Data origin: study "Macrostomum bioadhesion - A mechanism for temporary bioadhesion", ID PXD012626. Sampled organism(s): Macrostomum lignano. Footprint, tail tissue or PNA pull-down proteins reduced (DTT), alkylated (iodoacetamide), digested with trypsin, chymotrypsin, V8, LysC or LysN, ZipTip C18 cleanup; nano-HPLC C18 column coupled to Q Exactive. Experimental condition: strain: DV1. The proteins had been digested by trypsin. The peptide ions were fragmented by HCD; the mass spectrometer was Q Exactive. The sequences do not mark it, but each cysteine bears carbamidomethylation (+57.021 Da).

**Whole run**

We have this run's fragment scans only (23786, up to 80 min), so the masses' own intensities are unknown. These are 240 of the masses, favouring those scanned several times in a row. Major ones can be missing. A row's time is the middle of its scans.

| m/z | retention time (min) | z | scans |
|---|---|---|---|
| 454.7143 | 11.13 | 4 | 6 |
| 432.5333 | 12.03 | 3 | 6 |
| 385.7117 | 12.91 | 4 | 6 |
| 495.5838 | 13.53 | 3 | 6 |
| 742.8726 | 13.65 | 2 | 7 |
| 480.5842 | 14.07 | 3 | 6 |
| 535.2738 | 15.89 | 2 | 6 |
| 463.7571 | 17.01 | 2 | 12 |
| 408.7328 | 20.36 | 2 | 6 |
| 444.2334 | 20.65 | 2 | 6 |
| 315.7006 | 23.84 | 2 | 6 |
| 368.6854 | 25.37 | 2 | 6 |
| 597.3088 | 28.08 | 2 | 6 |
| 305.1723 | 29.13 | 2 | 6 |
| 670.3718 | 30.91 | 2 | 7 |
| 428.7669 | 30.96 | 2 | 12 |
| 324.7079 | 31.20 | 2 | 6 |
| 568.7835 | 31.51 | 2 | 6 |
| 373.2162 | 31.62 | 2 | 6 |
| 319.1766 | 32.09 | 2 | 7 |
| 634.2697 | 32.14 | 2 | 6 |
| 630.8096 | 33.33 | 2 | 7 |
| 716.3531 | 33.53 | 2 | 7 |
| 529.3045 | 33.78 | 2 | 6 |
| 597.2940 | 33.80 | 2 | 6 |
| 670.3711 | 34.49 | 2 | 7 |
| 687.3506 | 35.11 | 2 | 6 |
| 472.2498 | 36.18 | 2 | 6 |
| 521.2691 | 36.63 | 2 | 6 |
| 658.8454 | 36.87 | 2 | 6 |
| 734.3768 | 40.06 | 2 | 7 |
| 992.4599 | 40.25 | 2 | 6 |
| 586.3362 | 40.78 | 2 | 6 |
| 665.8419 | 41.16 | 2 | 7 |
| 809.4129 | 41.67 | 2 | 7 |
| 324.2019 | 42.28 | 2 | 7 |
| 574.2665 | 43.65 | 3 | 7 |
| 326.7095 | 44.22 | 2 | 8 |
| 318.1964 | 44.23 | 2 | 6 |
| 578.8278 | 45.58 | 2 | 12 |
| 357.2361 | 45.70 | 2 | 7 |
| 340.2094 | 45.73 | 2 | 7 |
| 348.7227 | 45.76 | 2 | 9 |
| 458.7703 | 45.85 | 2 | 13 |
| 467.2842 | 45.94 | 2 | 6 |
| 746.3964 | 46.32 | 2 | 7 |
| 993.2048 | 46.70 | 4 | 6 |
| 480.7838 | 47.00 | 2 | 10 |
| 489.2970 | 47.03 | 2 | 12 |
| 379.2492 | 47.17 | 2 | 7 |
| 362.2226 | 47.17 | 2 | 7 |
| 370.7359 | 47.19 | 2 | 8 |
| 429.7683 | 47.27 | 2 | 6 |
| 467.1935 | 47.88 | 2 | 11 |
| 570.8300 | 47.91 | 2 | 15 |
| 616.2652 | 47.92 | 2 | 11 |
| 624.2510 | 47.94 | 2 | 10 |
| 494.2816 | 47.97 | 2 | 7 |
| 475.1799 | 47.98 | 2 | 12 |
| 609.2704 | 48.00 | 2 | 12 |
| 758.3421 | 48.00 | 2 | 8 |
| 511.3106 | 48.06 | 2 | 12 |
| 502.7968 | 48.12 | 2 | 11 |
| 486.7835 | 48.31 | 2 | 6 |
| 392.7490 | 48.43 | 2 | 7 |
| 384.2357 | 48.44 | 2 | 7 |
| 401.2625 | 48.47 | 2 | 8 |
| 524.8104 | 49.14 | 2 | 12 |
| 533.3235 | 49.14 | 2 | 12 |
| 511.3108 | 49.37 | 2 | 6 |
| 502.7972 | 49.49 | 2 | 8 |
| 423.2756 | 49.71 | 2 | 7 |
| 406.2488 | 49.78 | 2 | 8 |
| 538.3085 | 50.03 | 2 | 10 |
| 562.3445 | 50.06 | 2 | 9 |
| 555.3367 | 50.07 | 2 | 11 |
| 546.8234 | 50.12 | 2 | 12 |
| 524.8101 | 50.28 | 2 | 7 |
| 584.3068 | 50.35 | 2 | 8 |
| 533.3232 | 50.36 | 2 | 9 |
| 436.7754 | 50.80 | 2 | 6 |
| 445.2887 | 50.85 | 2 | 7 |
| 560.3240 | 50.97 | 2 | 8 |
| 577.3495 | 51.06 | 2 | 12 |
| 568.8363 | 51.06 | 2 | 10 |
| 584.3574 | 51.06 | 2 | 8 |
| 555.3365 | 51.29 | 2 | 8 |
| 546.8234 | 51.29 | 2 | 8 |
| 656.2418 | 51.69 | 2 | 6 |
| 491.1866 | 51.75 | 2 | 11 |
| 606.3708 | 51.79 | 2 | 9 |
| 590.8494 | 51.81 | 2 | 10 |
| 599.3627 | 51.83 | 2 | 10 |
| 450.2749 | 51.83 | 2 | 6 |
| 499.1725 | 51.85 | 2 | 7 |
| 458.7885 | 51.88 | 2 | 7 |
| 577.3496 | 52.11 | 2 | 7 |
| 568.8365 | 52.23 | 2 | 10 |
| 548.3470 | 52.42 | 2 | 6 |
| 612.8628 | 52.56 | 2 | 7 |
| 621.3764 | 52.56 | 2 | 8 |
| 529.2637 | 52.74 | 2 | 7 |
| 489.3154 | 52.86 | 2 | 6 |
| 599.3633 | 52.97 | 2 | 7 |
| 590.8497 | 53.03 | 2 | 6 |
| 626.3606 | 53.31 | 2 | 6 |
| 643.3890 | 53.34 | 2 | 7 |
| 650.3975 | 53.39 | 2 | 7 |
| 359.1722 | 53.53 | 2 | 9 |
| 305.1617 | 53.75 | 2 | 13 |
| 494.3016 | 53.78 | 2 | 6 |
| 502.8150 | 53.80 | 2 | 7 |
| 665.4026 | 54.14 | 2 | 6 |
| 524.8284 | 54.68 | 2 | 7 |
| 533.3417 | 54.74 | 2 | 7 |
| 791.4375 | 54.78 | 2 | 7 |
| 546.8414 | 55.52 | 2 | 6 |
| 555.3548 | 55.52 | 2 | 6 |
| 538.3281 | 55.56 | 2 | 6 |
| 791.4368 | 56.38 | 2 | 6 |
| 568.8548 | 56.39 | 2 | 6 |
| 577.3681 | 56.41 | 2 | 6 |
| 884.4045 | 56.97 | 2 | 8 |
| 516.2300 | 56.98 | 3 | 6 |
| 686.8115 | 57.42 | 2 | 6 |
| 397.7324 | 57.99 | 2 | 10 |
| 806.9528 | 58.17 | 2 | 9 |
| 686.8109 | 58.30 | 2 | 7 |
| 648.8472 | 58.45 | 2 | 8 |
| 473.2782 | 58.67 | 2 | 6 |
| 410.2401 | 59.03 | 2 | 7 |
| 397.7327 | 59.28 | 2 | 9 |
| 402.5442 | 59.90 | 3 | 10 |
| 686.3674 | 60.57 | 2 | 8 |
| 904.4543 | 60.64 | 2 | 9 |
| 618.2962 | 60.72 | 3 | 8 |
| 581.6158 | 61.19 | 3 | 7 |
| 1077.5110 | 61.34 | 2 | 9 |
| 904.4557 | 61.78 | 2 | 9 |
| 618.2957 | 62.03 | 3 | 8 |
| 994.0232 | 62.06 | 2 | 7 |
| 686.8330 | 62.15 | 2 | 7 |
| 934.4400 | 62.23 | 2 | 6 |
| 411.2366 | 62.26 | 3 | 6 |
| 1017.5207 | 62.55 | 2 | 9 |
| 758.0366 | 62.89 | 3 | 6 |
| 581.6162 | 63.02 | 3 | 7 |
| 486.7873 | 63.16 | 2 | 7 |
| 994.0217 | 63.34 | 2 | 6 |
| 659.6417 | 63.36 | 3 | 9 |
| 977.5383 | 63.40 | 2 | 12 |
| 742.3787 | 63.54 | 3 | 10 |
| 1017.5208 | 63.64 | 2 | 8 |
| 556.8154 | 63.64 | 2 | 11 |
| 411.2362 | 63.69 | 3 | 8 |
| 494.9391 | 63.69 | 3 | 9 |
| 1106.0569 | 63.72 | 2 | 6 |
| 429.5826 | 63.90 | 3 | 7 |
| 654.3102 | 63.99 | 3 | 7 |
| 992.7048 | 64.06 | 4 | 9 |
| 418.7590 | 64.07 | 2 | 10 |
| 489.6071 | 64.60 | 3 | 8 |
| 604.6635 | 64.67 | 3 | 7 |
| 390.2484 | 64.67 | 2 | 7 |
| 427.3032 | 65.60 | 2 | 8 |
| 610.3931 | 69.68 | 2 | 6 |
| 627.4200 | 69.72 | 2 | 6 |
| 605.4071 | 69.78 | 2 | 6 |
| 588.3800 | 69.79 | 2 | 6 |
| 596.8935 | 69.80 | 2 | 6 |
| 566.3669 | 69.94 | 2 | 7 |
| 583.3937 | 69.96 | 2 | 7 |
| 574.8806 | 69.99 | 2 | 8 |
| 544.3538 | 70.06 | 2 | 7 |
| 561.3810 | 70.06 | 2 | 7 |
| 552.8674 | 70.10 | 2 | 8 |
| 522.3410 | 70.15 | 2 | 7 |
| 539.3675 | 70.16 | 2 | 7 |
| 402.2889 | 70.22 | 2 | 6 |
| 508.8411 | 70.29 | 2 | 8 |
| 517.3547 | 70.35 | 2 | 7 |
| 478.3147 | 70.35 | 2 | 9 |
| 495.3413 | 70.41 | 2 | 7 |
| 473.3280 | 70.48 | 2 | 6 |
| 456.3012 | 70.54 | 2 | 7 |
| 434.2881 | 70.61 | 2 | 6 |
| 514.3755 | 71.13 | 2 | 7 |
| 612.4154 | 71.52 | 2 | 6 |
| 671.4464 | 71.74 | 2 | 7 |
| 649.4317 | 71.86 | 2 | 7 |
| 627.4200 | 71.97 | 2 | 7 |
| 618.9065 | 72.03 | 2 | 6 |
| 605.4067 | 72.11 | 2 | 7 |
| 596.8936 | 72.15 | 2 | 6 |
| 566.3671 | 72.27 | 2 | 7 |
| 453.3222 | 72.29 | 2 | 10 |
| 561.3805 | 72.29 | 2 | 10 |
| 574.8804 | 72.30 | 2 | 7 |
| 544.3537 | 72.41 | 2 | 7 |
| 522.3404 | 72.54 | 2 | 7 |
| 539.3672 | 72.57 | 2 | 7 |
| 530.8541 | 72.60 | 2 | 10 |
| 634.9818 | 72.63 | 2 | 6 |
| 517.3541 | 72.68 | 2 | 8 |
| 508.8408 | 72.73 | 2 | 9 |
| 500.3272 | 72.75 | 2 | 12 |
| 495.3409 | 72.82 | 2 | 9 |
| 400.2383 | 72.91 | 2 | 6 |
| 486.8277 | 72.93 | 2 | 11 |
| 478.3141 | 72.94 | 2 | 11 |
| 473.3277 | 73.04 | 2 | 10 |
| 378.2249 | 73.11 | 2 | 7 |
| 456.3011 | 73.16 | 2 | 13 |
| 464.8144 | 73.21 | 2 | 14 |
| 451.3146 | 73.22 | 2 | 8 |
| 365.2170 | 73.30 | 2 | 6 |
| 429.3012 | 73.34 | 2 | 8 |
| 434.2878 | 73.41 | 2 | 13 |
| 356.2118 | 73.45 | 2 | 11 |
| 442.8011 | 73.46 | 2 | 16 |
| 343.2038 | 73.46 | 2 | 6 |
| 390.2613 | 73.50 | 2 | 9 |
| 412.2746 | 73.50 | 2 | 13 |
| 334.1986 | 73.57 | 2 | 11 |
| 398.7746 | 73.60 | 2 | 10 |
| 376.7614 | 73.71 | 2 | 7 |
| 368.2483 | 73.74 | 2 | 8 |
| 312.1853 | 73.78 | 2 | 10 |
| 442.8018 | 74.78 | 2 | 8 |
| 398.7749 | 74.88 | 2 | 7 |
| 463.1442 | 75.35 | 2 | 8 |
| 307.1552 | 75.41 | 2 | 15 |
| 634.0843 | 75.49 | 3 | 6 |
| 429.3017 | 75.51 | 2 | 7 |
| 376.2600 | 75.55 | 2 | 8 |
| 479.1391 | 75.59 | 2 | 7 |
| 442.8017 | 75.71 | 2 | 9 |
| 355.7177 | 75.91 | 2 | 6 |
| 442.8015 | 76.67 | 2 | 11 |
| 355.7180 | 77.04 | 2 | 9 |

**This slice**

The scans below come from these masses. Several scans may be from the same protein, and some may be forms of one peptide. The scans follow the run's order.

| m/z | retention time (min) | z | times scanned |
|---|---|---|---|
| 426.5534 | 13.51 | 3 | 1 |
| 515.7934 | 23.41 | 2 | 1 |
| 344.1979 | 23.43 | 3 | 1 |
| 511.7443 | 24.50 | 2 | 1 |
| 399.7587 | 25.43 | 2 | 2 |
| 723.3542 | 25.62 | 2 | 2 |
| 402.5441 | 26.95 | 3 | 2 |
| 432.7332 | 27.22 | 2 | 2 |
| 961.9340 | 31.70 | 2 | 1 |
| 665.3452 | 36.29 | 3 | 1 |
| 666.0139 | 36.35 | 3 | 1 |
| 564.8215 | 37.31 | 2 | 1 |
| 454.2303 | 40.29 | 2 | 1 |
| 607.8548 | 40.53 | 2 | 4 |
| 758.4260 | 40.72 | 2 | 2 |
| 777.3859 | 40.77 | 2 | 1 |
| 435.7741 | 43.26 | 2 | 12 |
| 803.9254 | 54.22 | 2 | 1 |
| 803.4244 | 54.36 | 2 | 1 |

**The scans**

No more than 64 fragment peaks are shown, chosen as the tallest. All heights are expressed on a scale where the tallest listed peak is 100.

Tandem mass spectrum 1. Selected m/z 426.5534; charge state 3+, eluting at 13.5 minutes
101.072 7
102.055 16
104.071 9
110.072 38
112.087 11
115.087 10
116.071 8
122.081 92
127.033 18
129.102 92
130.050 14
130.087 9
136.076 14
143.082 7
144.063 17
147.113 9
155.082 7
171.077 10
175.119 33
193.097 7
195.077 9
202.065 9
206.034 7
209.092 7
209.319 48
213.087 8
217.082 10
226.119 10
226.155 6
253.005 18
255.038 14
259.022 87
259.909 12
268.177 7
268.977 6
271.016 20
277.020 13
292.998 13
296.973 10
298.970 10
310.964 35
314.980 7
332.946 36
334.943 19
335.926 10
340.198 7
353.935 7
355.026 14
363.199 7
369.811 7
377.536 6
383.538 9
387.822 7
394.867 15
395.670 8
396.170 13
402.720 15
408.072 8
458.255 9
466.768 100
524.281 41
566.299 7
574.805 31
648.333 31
Assignment: [+42.0106]-STDKRPSTTSR
Probability: 0.99
Annotation:
ion	m/z
a1	102.055
immonium R-NH3	112.087
b1	130.050
y1	175.119
b2-H2O	213.087
y3	363.199
y10^3+	383.538
y7^2+	402.720
y8-NH3^2+	458.255
y8^2+	466.768
y9^2+	524.281
y10^2+	574.805
y6	648.333

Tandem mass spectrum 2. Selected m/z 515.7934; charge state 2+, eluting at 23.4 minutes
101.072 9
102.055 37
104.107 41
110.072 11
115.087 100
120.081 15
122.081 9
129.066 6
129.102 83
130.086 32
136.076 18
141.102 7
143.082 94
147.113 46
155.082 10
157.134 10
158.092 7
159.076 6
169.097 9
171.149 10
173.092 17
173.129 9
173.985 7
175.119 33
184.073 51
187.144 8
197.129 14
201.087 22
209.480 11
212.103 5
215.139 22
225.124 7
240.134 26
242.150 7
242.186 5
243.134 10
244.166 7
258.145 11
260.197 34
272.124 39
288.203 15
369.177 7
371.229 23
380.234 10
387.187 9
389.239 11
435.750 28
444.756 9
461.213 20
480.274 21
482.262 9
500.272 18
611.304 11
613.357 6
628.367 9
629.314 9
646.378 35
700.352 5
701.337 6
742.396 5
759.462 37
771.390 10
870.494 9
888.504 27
Assignment: AAEIEKELK
Probability: 0.99
Annotation:
ion	m/z
immonium E	102.055
a2	115.087
y1-H2O	129.102
y1-NH3	130.086
b2	143.082
y1	147.113
int. AE-CO	173.092
int. AE	201.087
int. EI-CO	215.139
int. EI-H2O	225.124
int. EK-H2O	240.134
y2-H2O	242.186
int. EI	243.134
int. EK	258.145
y2	260.197
b3	272.124
int. EKE-H2O	369.177
y3-H2O	371.229
y6^2+	380.234
int. EKE	387.187
y3	389.239
y7-H2O^2+	435.750
y7^2+	444.756
y8^2+	480.274
int. EIEK	500.272
y5-H2O	628.367
y5	646.378
y6	759.462
b7	771.390
y7-H2O	870.494
y7	888.504

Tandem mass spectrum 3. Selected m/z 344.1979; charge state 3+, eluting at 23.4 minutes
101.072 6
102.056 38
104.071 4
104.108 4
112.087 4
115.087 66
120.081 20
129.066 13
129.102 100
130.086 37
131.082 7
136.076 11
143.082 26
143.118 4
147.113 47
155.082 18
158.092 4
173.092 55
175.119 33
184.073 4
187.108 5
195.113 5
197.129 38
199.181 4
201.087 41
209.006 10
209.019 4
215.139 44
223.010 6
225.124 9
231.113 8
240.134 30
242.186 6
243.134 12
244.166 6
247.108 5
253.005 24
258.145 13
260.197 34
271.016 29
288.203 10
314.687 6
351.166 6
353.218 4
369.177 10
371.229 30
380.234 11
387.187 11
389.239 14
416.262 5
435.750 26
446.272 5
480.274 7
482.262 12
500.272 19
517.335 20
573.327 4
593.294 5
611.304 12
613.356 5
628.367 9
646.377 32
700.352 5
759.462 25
The same neutral mass as scan 2, at another charge and at about the same time. The peaks in common include scan 2's b2, y1, y2, y3, y5, y6, y6^2+ and y8^2+.
Assignment: AAEIEKELK
Probability: 0.99
Annotation:
ion	m/z
immonium E	102.056
a2	115.087
y1-H2O	129.102
y1-NH3	130.086
b2	143.082
y1	147.113
y2-H2O	242.186
y2	260.197
y5-H2O^2+	314.687
int. EKE-H2O	369.177
y3-H2O	371.229
y6^2+	380.234
int. EKE	387.187
y3	389.239
y7-H2O^2+	435.750
y8^2+	480.274
int. EIEK	500.272
y4	517.335
y5-H2O	628.367
y5	646.377
y6	759.462

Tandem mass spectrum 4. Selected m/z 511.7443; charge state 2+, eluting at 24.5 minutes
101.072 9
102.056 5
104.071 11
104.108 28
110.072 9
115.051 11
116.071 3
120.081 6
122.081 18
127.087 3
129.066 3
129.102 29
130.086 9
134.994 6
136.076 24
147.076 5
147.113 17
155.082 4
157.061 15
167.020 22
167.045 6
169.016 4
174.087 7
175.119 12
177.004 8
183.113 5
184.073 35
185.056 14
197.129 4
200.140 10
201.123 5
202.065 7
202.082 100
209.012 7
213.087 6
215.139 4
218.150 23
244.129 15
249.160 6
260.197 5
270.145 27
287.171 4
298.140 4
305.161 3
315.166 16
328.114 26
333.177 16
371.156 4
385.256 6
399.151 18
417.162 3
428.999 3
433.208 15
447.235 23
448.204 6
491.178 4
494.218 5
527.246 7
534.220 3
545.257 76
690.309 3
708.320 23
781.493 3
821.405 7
Assignment: SNLYPDDAK
Probability: 0.99
Annotation:
ion	m/z
y1-H2O	129.102
y1-NH3	130.086
immonium Y	136.076
y1	147.113
a2	174.087
b2-H2O	184.073
b2-NH3	185.056
y2-H2O	200.140
y2-NH3	201.123
b2	202.082
int. PD	213.087
y2	218.150
a3	287.171
b3-NH3	298.140
b3	315.166
int. PDD	328.114
y3	333.177
int. PDDA	399.151
y4	448.204
int. YPDD	491.178
y5-H2O	527.246
y5	545.257
b6	690.309
y6	708.320
y7	821.405

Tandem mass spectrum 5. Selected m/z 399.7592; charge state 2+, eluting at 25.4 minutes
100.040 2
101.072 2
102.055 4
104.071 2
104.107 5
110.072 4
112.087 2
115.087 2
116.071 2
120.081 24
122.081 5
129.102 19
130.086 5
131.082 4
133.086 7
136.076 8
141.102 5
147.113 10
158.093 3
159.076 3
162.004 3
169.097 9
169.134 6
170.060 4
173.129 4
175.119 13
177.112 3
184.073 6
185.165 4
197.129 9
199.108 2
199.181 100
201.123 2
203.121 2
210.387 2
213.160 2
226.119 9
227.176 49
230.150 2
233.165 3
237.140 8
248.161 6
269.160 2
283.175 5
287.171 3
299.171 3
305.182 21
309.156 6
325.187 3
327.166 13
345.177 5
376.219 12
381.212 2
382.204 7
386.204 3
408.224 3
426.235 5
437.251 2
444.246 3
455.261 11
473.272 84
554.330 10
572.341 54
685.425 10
Assignment: IIVPAGTK
Probability: 0.99
Annotation:
ion	m/z
y1-H2O	129.102
y1-NH3	130.086
int. GT-CO	131.082
int. PA-CO	141.102
y1	147.113
int. GT	159.076
int. PA	169.097
int. VP-CO	169.134
int. IV-CO	185.165
int. VP	197.129
a2	199.181
int. IV	213.160
int. PAG	226.119
b2	227.176
y2-H2O	230.150
y5^2+	237.140
y2	248.161
y3-H2O	287.171
y3	305.182
int. VPAG	325.187
int. PAGT	327.166
y4	376.219
y5-H2O	455.261
y5	473.272
y6-H2O	554.330
y6	572.341
y7	685.425

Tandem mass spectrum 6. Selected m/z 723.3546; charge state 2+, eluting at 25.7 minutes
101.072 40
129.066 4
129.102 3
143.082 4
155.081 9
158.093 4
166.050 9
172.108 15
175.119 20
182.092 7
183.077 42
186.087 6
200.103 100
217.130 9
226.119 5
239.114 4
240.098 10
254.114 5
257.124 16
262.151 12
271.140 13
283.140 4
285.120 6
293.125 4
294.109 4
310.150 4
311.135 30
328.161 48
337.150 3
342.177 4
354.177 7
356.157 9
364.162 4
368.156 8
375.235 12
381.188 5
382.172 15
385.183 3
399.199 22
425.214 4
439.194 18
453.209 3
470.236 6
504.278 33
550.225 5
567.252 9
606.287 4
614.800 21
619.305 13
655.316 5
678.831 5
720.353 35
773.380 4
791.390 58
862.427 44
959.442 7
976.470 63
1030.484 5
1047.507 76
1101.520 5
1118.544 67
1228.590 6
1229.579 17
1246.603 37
Assignment: AQQAANAATDELSR
Probability: 0.99
Annotation:
ion	m/z
immonium Q	101.072
int. AA	143.082
y1-NH3	158.093
a2	172.108
y1	175.119
b2-H2O	182.092
b2-NH3	183.077
int. AN	186.087
b2	200.103
int. QQ	257.124
y2	262.151
int. QAA	271.140
b3-H2O	310.150
b3-NH3	311.135
b3	328.161
y3	375.235
b4-H2O	381.188
b4-NH3	382.172
int. QAAN	385.183
b4	399.199
b5-NH3	453.209
b5	470.236
y4	504.278
b6-NH3	567.252
y12-H2O^2+	614.800
y5	619.305
b7	655.316
y13-H2O^2+	678.831
y6	720.353
y7-H2O	773.380
y7	791.390
y8	862.427
y9-NH3	959.442
y9	976.470
y10-NH3	1030.484
y10	1047.507
y11-NH3	1101.520
y11	1118.544
y12-H2O	1228.590
y12-NH3	1229.579
y12	1246.603

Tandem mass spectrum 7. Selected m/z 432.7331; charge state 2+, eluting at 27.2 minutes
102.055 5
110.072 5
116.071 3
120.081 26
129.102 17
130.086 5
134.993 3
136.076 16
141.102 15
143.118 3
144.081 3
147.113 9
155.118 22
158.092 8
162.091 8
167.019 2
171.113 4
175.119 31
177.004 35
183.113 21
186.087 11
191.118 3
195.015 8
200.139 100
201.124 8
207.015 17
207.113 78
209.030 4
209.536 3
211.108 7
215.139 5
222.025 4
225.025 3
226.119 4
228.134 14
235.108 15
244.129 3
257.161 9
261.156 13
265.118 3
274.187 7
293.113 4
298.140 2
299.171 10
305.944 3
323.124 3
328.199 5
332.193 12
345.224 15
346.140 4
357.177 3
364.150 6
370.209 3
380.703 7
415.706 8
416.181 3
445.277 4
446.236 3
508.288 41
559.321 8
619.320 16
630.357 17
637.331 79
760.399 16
Assignment: NIEYAVR
Probability: 0.99
Annotation:
ion	m/z
immonium E	102.055
immonium Y	136.076
int. AV-CO	143.118
y1-NH3	158.092
int. AV	171.113
y1	175.119
a2	200.139
int. YA-CO	207.113
b2-NH3	211.108
b2	228.134
int. YA	235.108
y2-NH3	257.161
int. EY-CO	265.118
y2	274.187
int. EY	293.113
y3-NH3	328.199
y3	345.224
int. EYA-H2O	346.140
b3	357.177
int. EYA	364.150
y4	508.288
y5-H2O	619.320
y5	637.331

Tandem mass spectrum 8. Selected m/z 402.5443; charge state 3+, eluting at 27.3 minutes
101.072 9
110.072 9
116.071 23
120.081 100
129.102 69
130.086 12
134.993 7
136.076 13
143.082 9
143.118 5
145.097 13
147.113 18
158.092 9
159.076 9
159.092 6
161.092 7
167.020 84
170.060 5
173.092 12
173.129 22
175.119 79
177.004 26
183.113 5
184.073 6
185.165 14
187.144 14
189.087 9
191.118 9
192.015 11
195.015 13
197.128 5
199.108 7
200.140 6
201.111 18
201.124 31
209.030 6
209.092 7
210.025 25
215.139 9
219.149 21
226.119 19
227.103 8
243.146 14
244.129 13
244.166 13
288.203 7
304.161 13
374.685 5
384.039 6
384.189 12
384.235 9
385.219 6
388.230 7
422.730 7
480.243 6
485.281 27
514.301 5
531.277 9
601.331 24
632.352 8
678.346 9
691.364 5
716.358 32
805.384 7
Assignment: VFDKDSLPER
Probability: 0.99
Annotation:
ion	m/z
immonium F	120.081
y1-NH3	158.092
y1	175.119
y3^2+	201.111
a2	219.149
y2	304.161
y3-NH3	384.189
y7^2+	422.730
y8^2+	480.243
y4	514.301
y5	601.331
y6	716.358

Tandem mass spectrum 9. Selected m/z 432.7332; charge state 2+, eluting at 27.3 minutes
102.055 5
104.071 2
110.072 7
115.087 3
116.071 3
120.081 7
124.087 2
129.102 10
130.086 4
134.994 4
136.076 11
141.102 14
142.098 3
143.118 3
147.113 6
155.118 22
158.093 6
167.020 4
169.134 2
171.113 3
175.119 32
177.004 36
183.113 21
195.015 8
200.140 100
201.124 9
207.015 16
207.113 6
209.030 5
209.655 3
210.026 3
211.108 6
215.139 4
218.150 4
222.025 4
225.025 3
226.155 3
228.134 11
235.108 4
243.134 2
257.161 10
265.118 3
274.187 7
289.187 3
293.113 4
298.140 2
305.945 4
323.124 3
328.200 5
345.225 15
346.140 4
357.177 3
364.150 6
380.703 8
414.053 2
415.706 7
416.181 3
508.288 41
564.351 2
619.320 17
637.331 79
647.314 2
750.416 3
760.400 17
Same precursor as scan 7 and at about the same time. The peaks in common include that scan's b2, b3, y1, y2, y3, y4 and y5.
Assignment: NIEYAVR
Probability: 0.99
Annotation:
ion	m/z
immonium E	102.055
immonium Y	136.076
int. AV-CO	143.118
y1-NH3	158.093
int. AV	171.113
y1	175.119
a2	200.140
int. YA-CO	207.113
b2-NH3	211.108
int. IE-CO	215.139
b2	228.134
int. YA	235.108
int. IE	243.134
y2-NH3	257.161
int. EY-CO	265.118
y2	274.187
int. EY	293.113
y3-NH3	328.200
y3	345.225
int. EYA-H2O	346.140
b3	357.177
int. EYA	364.150
y4	508.288
y5-H2O	619.320
y5	637.331
y6	750.416

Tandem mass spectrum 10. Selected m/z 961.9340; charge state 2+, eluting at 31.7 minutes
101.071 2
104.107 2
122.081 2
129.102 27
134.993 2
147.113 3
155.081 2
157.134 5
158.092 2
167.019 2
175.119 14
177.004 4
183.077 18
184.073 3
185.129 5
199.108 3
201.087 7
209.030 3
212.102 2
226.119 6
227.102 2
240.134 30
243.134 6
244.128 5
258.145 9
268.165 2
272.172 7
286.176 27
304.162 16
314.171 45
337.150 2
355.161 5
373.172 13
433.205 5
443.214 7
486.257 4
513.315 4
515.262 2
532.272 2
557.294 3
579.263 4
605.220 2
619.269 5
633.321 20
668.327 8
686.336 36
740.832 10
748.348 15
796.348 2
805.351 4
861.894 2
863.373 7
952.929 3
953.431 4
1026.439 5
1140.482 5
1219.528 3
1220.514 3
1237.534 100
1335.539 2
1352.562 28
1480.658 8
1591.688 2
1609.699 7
Assignment: [+42.0106]-SAIEKDPNYDDTVEER
Probability: 0.99
Annotation:
ion	m/z
int. AI-CO	157.134
y1-NH3	158.092
y1	175.119
b2-H2O	183.077
int. AI	185.129
b2	201.087
int. PN	212.102
int. EK-H2O	240.134
int. IE	243.134
int. KD	244.128
int. EK	258.145
a3	286.176
y2	304.162
b3	314.171
int. EKD-H2O	355.161
int. EKD	373.172
y3	433.205
b4	443.214
int. IEKD	486.257
y4	532.272
b10-H2O^2+	579.263
int. PNYDD	605.220
y10^2+	619.269
y5	633.321
b6-H2O	668.327
b6	686.336
y12^2+	740.832
y6	748.348
y13-H2O^2+	796.348
y13^2+	805.351
y14^2+	861.894
y7	863.373
precursor-H2O^2+	952.929
precursor-H2O^2+ M+1	953.431
y8	1026.439
y9	1140.482
y10-H2O	1219.528
y10-NH3	1220.514
y10	1237.534
y11-NH3	1335.539
y11	1352.562
y12	1480.658
y13-H2O	1591.688
y13	1609.699

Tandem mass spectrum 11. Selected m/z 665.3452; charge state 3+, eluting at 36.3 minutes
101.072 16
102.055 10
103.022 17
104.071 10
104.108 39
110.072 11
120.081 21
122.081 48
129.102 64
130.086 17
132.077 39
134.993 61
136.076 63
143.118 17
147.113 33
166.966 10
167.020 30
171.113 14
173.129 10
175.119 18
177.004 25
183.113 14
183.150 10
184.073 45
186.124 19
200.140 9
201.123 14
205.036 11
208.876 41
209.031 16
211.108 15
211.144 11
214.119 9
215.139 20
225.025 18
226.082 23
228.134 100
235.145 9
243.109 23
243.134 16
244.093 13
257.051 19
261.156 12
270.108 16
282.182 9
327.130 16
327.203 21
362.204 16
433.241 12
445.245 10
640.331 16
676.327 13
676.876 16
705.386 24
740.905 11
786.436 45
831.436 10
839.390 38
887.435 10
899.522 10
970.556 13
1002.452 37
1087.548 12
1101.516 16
Assignment: NQGDVAGPGDLALPKEDAVK
Probability: 0.90
Annotation:
ion	m/z
immonium Q	101.072
immonium E	102.055
y1-H2O	129.102
y1-NH3	130.086
y1	147.113
b2-NH3	226.082
b2	243.109
y13^2+	676.876
y14^2+	705.386
y15^2+	740.905
y7	786.436
y8	899.522
y9	970.556

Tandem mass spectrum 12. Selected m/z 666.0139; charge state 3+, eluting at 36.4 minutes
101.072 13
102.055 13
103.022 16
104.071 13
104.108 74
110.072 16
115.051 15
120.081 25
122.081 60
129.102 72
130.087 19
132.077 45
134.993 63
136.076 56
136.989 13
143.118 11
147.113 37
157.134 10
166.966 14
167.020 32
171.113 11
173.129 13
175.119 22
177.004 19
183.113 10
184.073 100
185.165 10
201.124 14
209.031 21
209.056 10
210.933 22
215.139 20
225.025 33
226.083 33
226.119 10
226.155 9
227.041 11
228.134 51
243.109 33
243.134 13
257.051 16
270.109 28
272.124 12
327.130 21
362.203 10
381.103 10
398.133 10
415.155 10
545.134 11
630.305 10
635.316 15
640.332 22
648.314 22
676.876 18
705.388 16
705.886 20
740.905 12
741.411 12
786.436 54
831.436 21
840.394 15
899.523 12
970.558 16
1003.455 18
Assignment: NQGDVAGPGDLALPKEDAVK at M+2
Probability: 0.90
Annotation:
ion	m/z
immonium Q	101.072
immonium E	102.055
y1-H2O	129.102
y1-NH3	130.087
y1	147.113
b2-NH3	226.083
b2	243.109
b4-NH3	398.133
b4	415.155
y13^2+	676.876
y14^2+	705.388
y14^2+ M+1	705.886
y15^2+	740.905
y15^2+ M+1	741.411
y7	786.436
y8	899.523
y9	970.558

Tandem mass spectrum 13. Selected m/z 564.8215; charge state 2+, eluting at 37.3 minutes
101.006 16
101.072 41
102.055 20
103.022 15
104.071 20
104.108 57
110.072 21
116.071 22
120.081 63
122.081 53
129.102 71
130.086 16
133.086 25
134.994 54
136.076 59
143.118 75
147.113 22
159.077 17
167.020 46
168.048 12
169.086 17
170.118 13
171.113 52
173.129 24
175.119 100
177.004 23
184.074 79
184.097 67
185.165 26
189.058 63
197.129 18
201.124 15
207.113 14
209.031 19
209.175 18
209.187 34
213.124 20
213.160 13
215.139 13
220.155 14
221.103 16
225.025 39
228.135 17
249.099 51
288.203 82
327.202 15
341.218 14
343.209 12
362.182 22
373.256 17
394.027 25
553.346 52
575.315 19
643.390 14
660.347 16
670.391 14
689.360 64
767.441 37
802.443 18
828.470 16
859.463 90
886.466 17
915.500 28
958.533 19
Assignment: GLVGINSDVVR
Probability: 0.95
Annotation:
ion	m/z
a2	143.118
b2	171.113
y1	175.119
b4	327.202
y3	373.256
y5	575.315
y6	689.360
y7	802.443
y8	859.463
y9	958.533

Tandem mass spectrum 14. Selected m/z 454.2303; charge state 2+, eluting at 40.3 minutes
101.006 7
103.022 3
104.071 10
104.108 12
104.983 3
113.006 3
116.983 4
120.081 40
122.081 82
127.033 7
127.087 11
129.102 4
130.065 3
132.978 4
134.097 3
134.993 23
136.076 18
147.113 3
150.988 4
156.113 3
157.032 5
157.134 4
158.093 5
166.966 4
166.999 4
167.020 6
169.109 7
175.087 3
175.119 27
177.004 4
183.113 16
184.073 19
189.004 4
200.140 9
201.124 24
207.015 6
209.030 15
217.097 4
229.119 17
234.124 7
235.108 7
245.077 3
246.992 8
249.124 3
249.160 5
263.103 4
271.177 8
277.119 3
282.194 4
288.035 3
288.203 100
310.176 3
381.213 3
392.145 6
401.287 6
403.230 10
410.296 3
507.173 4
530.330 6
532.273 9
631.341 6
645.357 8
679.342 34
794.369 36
Assignment: IDFEDIR
Probability: 0.90
Annotation:
ion	m/z
immonium F	120.081
y1-NH3	158.093
y1	175.119
a2	201.124
b2	229.119
int. DF-CO	235.108
int. ED	245.077
int. FE-CO	249.124
int. DF	263.103
y2-NH3	271.177
int. FE	277.119
y2	288.203
int. DFE	392.145
y3	403.230
int. DFED	507.173
y4	532.273
y5	679.342
y6	794.369

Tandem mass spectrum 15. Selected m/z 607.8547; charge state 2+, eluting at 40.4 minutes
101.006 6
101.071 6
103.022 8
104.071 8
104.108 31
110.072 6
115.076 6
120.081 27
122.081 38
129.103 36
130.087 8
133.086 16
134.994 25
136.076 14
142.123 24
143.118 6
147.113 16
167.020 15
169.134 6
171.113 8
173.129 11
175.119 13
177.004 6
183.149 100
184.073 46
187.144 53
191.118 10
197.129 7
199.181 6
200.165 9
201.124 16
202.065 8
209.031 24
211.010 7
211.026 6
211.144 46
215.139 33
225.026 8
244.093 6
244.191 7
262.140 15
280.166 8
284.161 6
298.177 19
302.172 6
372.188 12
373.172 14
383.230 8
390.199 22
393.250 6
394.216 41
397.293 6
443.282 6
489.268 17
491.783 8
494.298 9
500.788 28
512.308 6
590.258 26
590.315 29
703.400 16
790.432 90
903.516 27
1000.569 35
Assignment: ITPLSLTVQDK
Probability: 0.99
Annotation:
ion	m/z
immonium Q	101.071
y1-H2O	129.103
y1-NH3	130.087
y1	147.113
a2	187.144
b2-H2O	197.129
b2	215.139
y2	262.140
int. PLS-H2O	280.166
int. SLT-H2O	284.161
int. PLS	298.177
int. SLT	302.172
y3-H2O	372.188
y3-NH3	373.172
y3	390.199
y4	489.268
y9-H2O^2+	491.783
b5-H2O	494.298
y9^2+	500.788
b5	512.308
y5	590.315
y6	703.400
y7	790.432
y8	903.516
y9	1000.569

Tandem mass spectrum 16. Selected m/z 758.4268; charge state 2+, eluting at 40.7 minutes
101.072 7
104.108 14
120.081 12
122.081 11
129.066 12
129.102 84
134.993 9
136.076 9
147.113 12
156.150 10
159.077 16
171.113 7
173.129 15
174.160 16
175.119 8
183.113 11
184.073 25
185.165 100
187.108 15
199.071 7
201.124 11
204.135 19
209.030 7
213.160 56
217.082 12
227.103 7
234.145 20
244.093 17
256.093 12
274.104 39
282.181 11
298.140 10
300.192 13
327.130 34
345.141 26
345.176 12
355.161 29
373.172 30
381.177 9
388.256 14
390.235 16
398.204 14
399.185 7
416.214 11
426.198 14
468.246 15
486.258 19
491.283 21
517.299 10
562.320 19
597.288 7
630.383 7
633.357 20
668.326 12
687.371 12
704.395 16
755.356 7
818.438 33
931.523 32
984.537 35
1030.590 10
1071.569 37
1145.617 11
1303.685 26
Assignment: IVSADVLNAAATGVSK
Probability: 0.99
Annotation:
ion	m/z
y1-H2O	129.102
y1	147.113
a2	185.165
b2	213.160
y2	234.145
int. SAD-H2O	256.093
int. SAD	274.104
b3-H2O	282.181
b3	300.192
int. TGVS	345.176
int. VSAD	373.172
y4	390.235
b5-H2O	468.246
b5	486.258
y5	491.283
y6	562.320
y7	633.357
y8-NH3	687.371
y8	704.395
y9	818.438
y10	931.523
y11	1030.590
y12	1145.617
y14	1303.685

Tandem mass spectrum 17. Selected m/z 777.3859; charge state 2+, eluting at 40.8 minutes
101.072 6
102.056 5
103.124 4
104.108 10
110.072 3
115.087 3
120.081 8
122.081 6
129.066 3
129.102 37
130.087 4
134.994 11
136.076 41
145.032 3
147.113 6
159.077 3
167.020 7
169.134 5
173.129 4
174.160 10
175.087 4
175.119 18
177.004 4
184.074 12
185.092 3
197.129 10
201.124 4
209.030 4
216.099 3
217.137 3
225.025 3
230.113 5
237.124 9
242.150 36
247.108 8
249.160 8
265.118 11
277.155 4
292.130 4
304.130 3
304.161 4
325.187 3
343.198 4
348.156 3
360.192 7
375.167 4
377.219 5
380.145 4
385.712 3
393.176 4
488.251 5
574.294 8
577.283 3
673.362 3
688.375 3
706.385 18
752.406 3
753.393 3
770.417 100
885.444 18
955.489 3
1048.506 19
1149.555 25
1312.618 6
Assignment: GALYTYDPVGNVER
Probability: 0.99
Annotation:
ion	m/z
a2	101.072
immonium E	102.056
b2	129.066
immonium Y	136.076
int. PV-CO	169.134
y1	175.119
int. PV	197.129
int. YT-CO	237.124
b3	242.150
int. YT-H2O	247.108
int. LY-CO	249.160
int. YT	265.118
int. LY	277.155
y2	304.161
int. TYD	380.145
y7^2+	385.712
b5-H2O	488.251
y5	574.294
y6	673.362
y7-H2O	752.406
y7-NH3	753.393
y7	770.417
y8	885.444
y9	1048.506
y10	1149.555
y11	1312.618

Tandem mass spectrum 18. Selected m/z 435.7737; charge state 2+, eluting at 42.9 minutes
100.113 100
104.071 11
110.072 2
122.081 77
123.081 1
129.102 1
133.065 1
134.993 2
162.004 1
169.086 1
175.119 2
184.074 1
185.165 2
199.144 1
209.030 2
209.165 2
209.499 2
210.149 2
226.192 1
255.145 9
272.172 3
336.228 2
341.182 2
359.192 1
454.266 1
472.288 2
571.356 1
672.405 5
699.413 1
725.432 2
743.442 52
Assignment: no peptide assigned

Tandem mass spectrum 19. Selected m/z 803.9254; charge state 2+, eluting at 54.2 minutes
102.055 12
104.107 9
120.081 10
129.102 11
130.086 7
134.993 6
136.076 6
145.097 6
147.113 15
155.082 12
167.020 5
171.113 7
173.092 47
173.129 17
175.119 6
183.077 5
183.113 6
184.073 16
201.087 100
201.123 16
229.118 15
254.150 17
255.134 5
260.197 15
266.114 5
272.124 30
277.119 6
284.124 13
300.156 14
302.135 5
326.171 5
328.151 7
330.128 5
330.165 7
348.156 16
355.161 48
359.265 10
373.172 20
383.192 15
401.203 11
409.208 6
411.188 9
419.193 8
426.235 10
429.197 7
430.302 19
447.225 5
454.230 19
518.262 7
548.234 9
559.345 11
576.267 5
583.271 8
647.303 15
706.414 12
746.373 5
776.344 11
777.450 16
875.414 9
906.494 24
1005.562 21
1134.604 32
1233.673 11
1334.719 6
Assignment: AEATVEVEAFEAVIK at M+1
Probability: 0.99
Annotation:
ion	m/z
immonium E	102.055
immonium F	120.081
y1-H2O	129.102
y1-NH3	130.086
y1	147.113
int. AV	171.113
a2	173.092
int. TV-CO	173.129
b2-H2O	183.077
int. TV-H2O	183.113
b2	201.087
int. TV	201.123
int. VE	229.118
y2	260.197
b3	272.124
int. FE	277.119
int. EAT-H2O	284.124
int. VEA	300.156
int. EAT	302.135
int. TVE	330.165
int. EAF	348.156
b4-H2O	355.161
y3	359.265
b4	373.172
int. EATV	401.203
int. AFEA	419.193
int. EVEA	429.197
y4	430.302
int. VEAF	447.225
b5-H2O	454.230
y5	559.345
b6-H2O	583.271
y6	706.414
y7	777.450
y8	906.494
y9	1005.562
y10	1134.604
y11	1233.673
y12	1334.719

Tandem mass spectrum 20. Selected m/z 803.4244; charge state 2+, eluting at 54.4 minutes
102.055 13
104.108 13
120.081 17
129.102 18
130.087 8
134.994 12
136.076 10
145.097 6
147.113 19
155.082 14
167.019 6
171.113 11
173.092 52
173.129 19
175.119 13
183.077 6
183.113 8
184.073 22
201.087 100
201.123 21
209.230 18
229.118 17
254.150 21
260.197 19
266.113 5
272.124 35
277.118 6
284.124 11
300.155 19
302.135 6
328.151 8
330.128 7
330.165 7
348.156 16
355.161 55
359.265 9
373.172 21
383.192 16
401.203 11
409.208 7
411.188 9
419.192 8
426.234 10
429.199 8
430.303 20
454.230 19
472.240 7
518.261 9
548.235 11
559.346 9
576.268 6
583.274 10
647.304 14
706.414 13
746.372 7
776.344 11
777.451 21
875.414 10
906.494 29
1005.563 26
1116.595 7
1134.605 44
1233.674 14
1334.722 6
Assignment: AEATVEVEAFEAVIK
Probability: 0.99
Annotation:
ion	m/z
immonium E	102.055
immonium F	120.081
y1-H2O	129.102
y1-NH3	130.087
y1	147.113
int. AV	171.113
a2	173.092
int. TV-CO	173.129
b2-H2O	183.077
int. TV-H2O	183.113
b2	201.087
int. TV	201.123
int. VE	229.118
y2	260.197
b3	272.124
int. FE	277.118
int. EAT-H2O	284.124
int. VEA	300.155
int. EAT	302.135
int. TVE	330.165
int. EAF	348.156
b4-H2O	355.161
y3	359.265
b4	373.172
int. EATV	401.203
int. AFEA	419.192
int. EVEA	429.199
y4	430.303
b5-H2O	454.230
b5	472.240
y5	559.346
b6-H2O	583.274
y6	706.414
y7	777.451
y8	906.494
y9	1005.563
y10-H2O	1116.595
y10	1134.605
y11	1233.674
y12	1334.722

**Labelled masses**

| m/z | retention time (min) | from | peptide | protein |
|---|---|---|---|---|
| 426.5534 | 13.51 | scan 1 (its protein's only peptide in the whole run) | [+42.0106]-STDKRPSTTSR | Serine/threonine-protein phosphatase (A0A267GF24) (rests on one peptide) |
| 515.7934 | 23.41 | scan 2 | AAEIEKELK | alanine transaminase (A0A1I8GBC8) |
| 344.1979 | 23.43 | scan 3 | AAEIEKELK | alanine transaminase (A0A1I8GBC8) |
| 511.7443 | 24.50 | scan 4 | SNLYPDDAK | alanine transaminase (A0A1I8GBC8) |
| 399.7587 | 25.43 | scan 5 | IIVPAGTK | Acetyltransferase component of pyruvate dehydrogenase complex (A0A267EWN1) |
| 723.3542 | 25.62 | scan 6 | AQQAANAATDELSR | F-ATPase delta subunit (A0A267ERI7) |
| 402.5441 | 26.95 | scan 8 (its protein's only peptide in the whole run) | VFDKDSLPER | Choline-specific glycerophosphodiester phosphodiesterase (A0A1I8H347) (rests on one peptide) |
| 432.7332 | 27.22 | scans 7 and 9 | NIEYAVR | alanine transaminase (A0A1I8GBC8) |
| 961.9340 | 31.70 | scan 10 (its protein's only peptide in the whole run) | [+42.0106]-SAIEKDPNYDDTVEER | WD_REPEATS_REGION domain-containing protein (A0A1I8IRC8) (rests on one peptide) |
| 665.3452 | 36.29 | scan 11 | NQGDVAGPGDLALPKEDAVK | Uncharacterized protein (A0A267DXZ1) |
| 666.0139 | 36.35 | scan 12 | NQGDVAGPGDLALPKEDAVK at M+2 | Uncharacterized protein (A0A267DXZ1) |
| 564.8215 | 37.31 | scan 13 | GLVGINSDVVR | Acetyltransferase component of pyruvate dehydrogenase complex (A0A267EWN1) |
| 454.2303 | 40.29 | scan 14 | IDFEDIR | - |
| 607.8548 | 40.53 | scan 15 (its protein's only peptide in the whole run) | ITPLSLTVQDK | protein-disulfide reductase (A0A1I8GLE2) (rests on one peptide) |
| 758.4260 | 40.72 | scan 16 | IVSADVLNAAATGVSK | Acetyltransferase component of pyruvate dehydrogenase complex (A0A267EWN1) |
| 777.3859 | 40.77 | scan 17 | GALYTYDPVGNVER | Uncharacterized protein (A0A267DXZ1) |
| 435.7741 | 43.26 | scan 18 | no label | - |
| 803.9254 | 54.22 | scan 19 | AEATVEVEAFEAVIK at M+1 | F-ATPase delta subunit (A0A267ERI7) |
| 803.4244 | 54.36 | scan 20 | AEATVEVEAFEAVIK | F-ATPase delta subunit (A0A267ERI7) |

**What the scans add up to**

- Scans 2, 3, 4, 7 and 9: 3 peptides of alanine transaminase (A0A1I8GBC8). These scans cover residues 23-29, 36-44 and 88-96 of its 524 residues.
- Scans 5, 13 and 16: 3 peptides of Acetyltransferase component of pyruvate dehydrogenase complex (BOX15_Mlig022719g1, A0A267EWN1). These scans cover residues 149-156, 389-404 and 536-546 of its 655 residues.
- Scans 6, 19 and 20: 2 peptides of F-ATPase delta subunit (BOX15_Mlig029582g4, A0A267ERI7). These scans cover residues 354-382 of its 388 residues.
- Scans 11, 12 and 17: 2 peptides of Uncharacterized protein (BOX15_Mlig015406g1, A0A267DXZ1). These scans cover residues 144-157 and 182-201 of its 241 residues.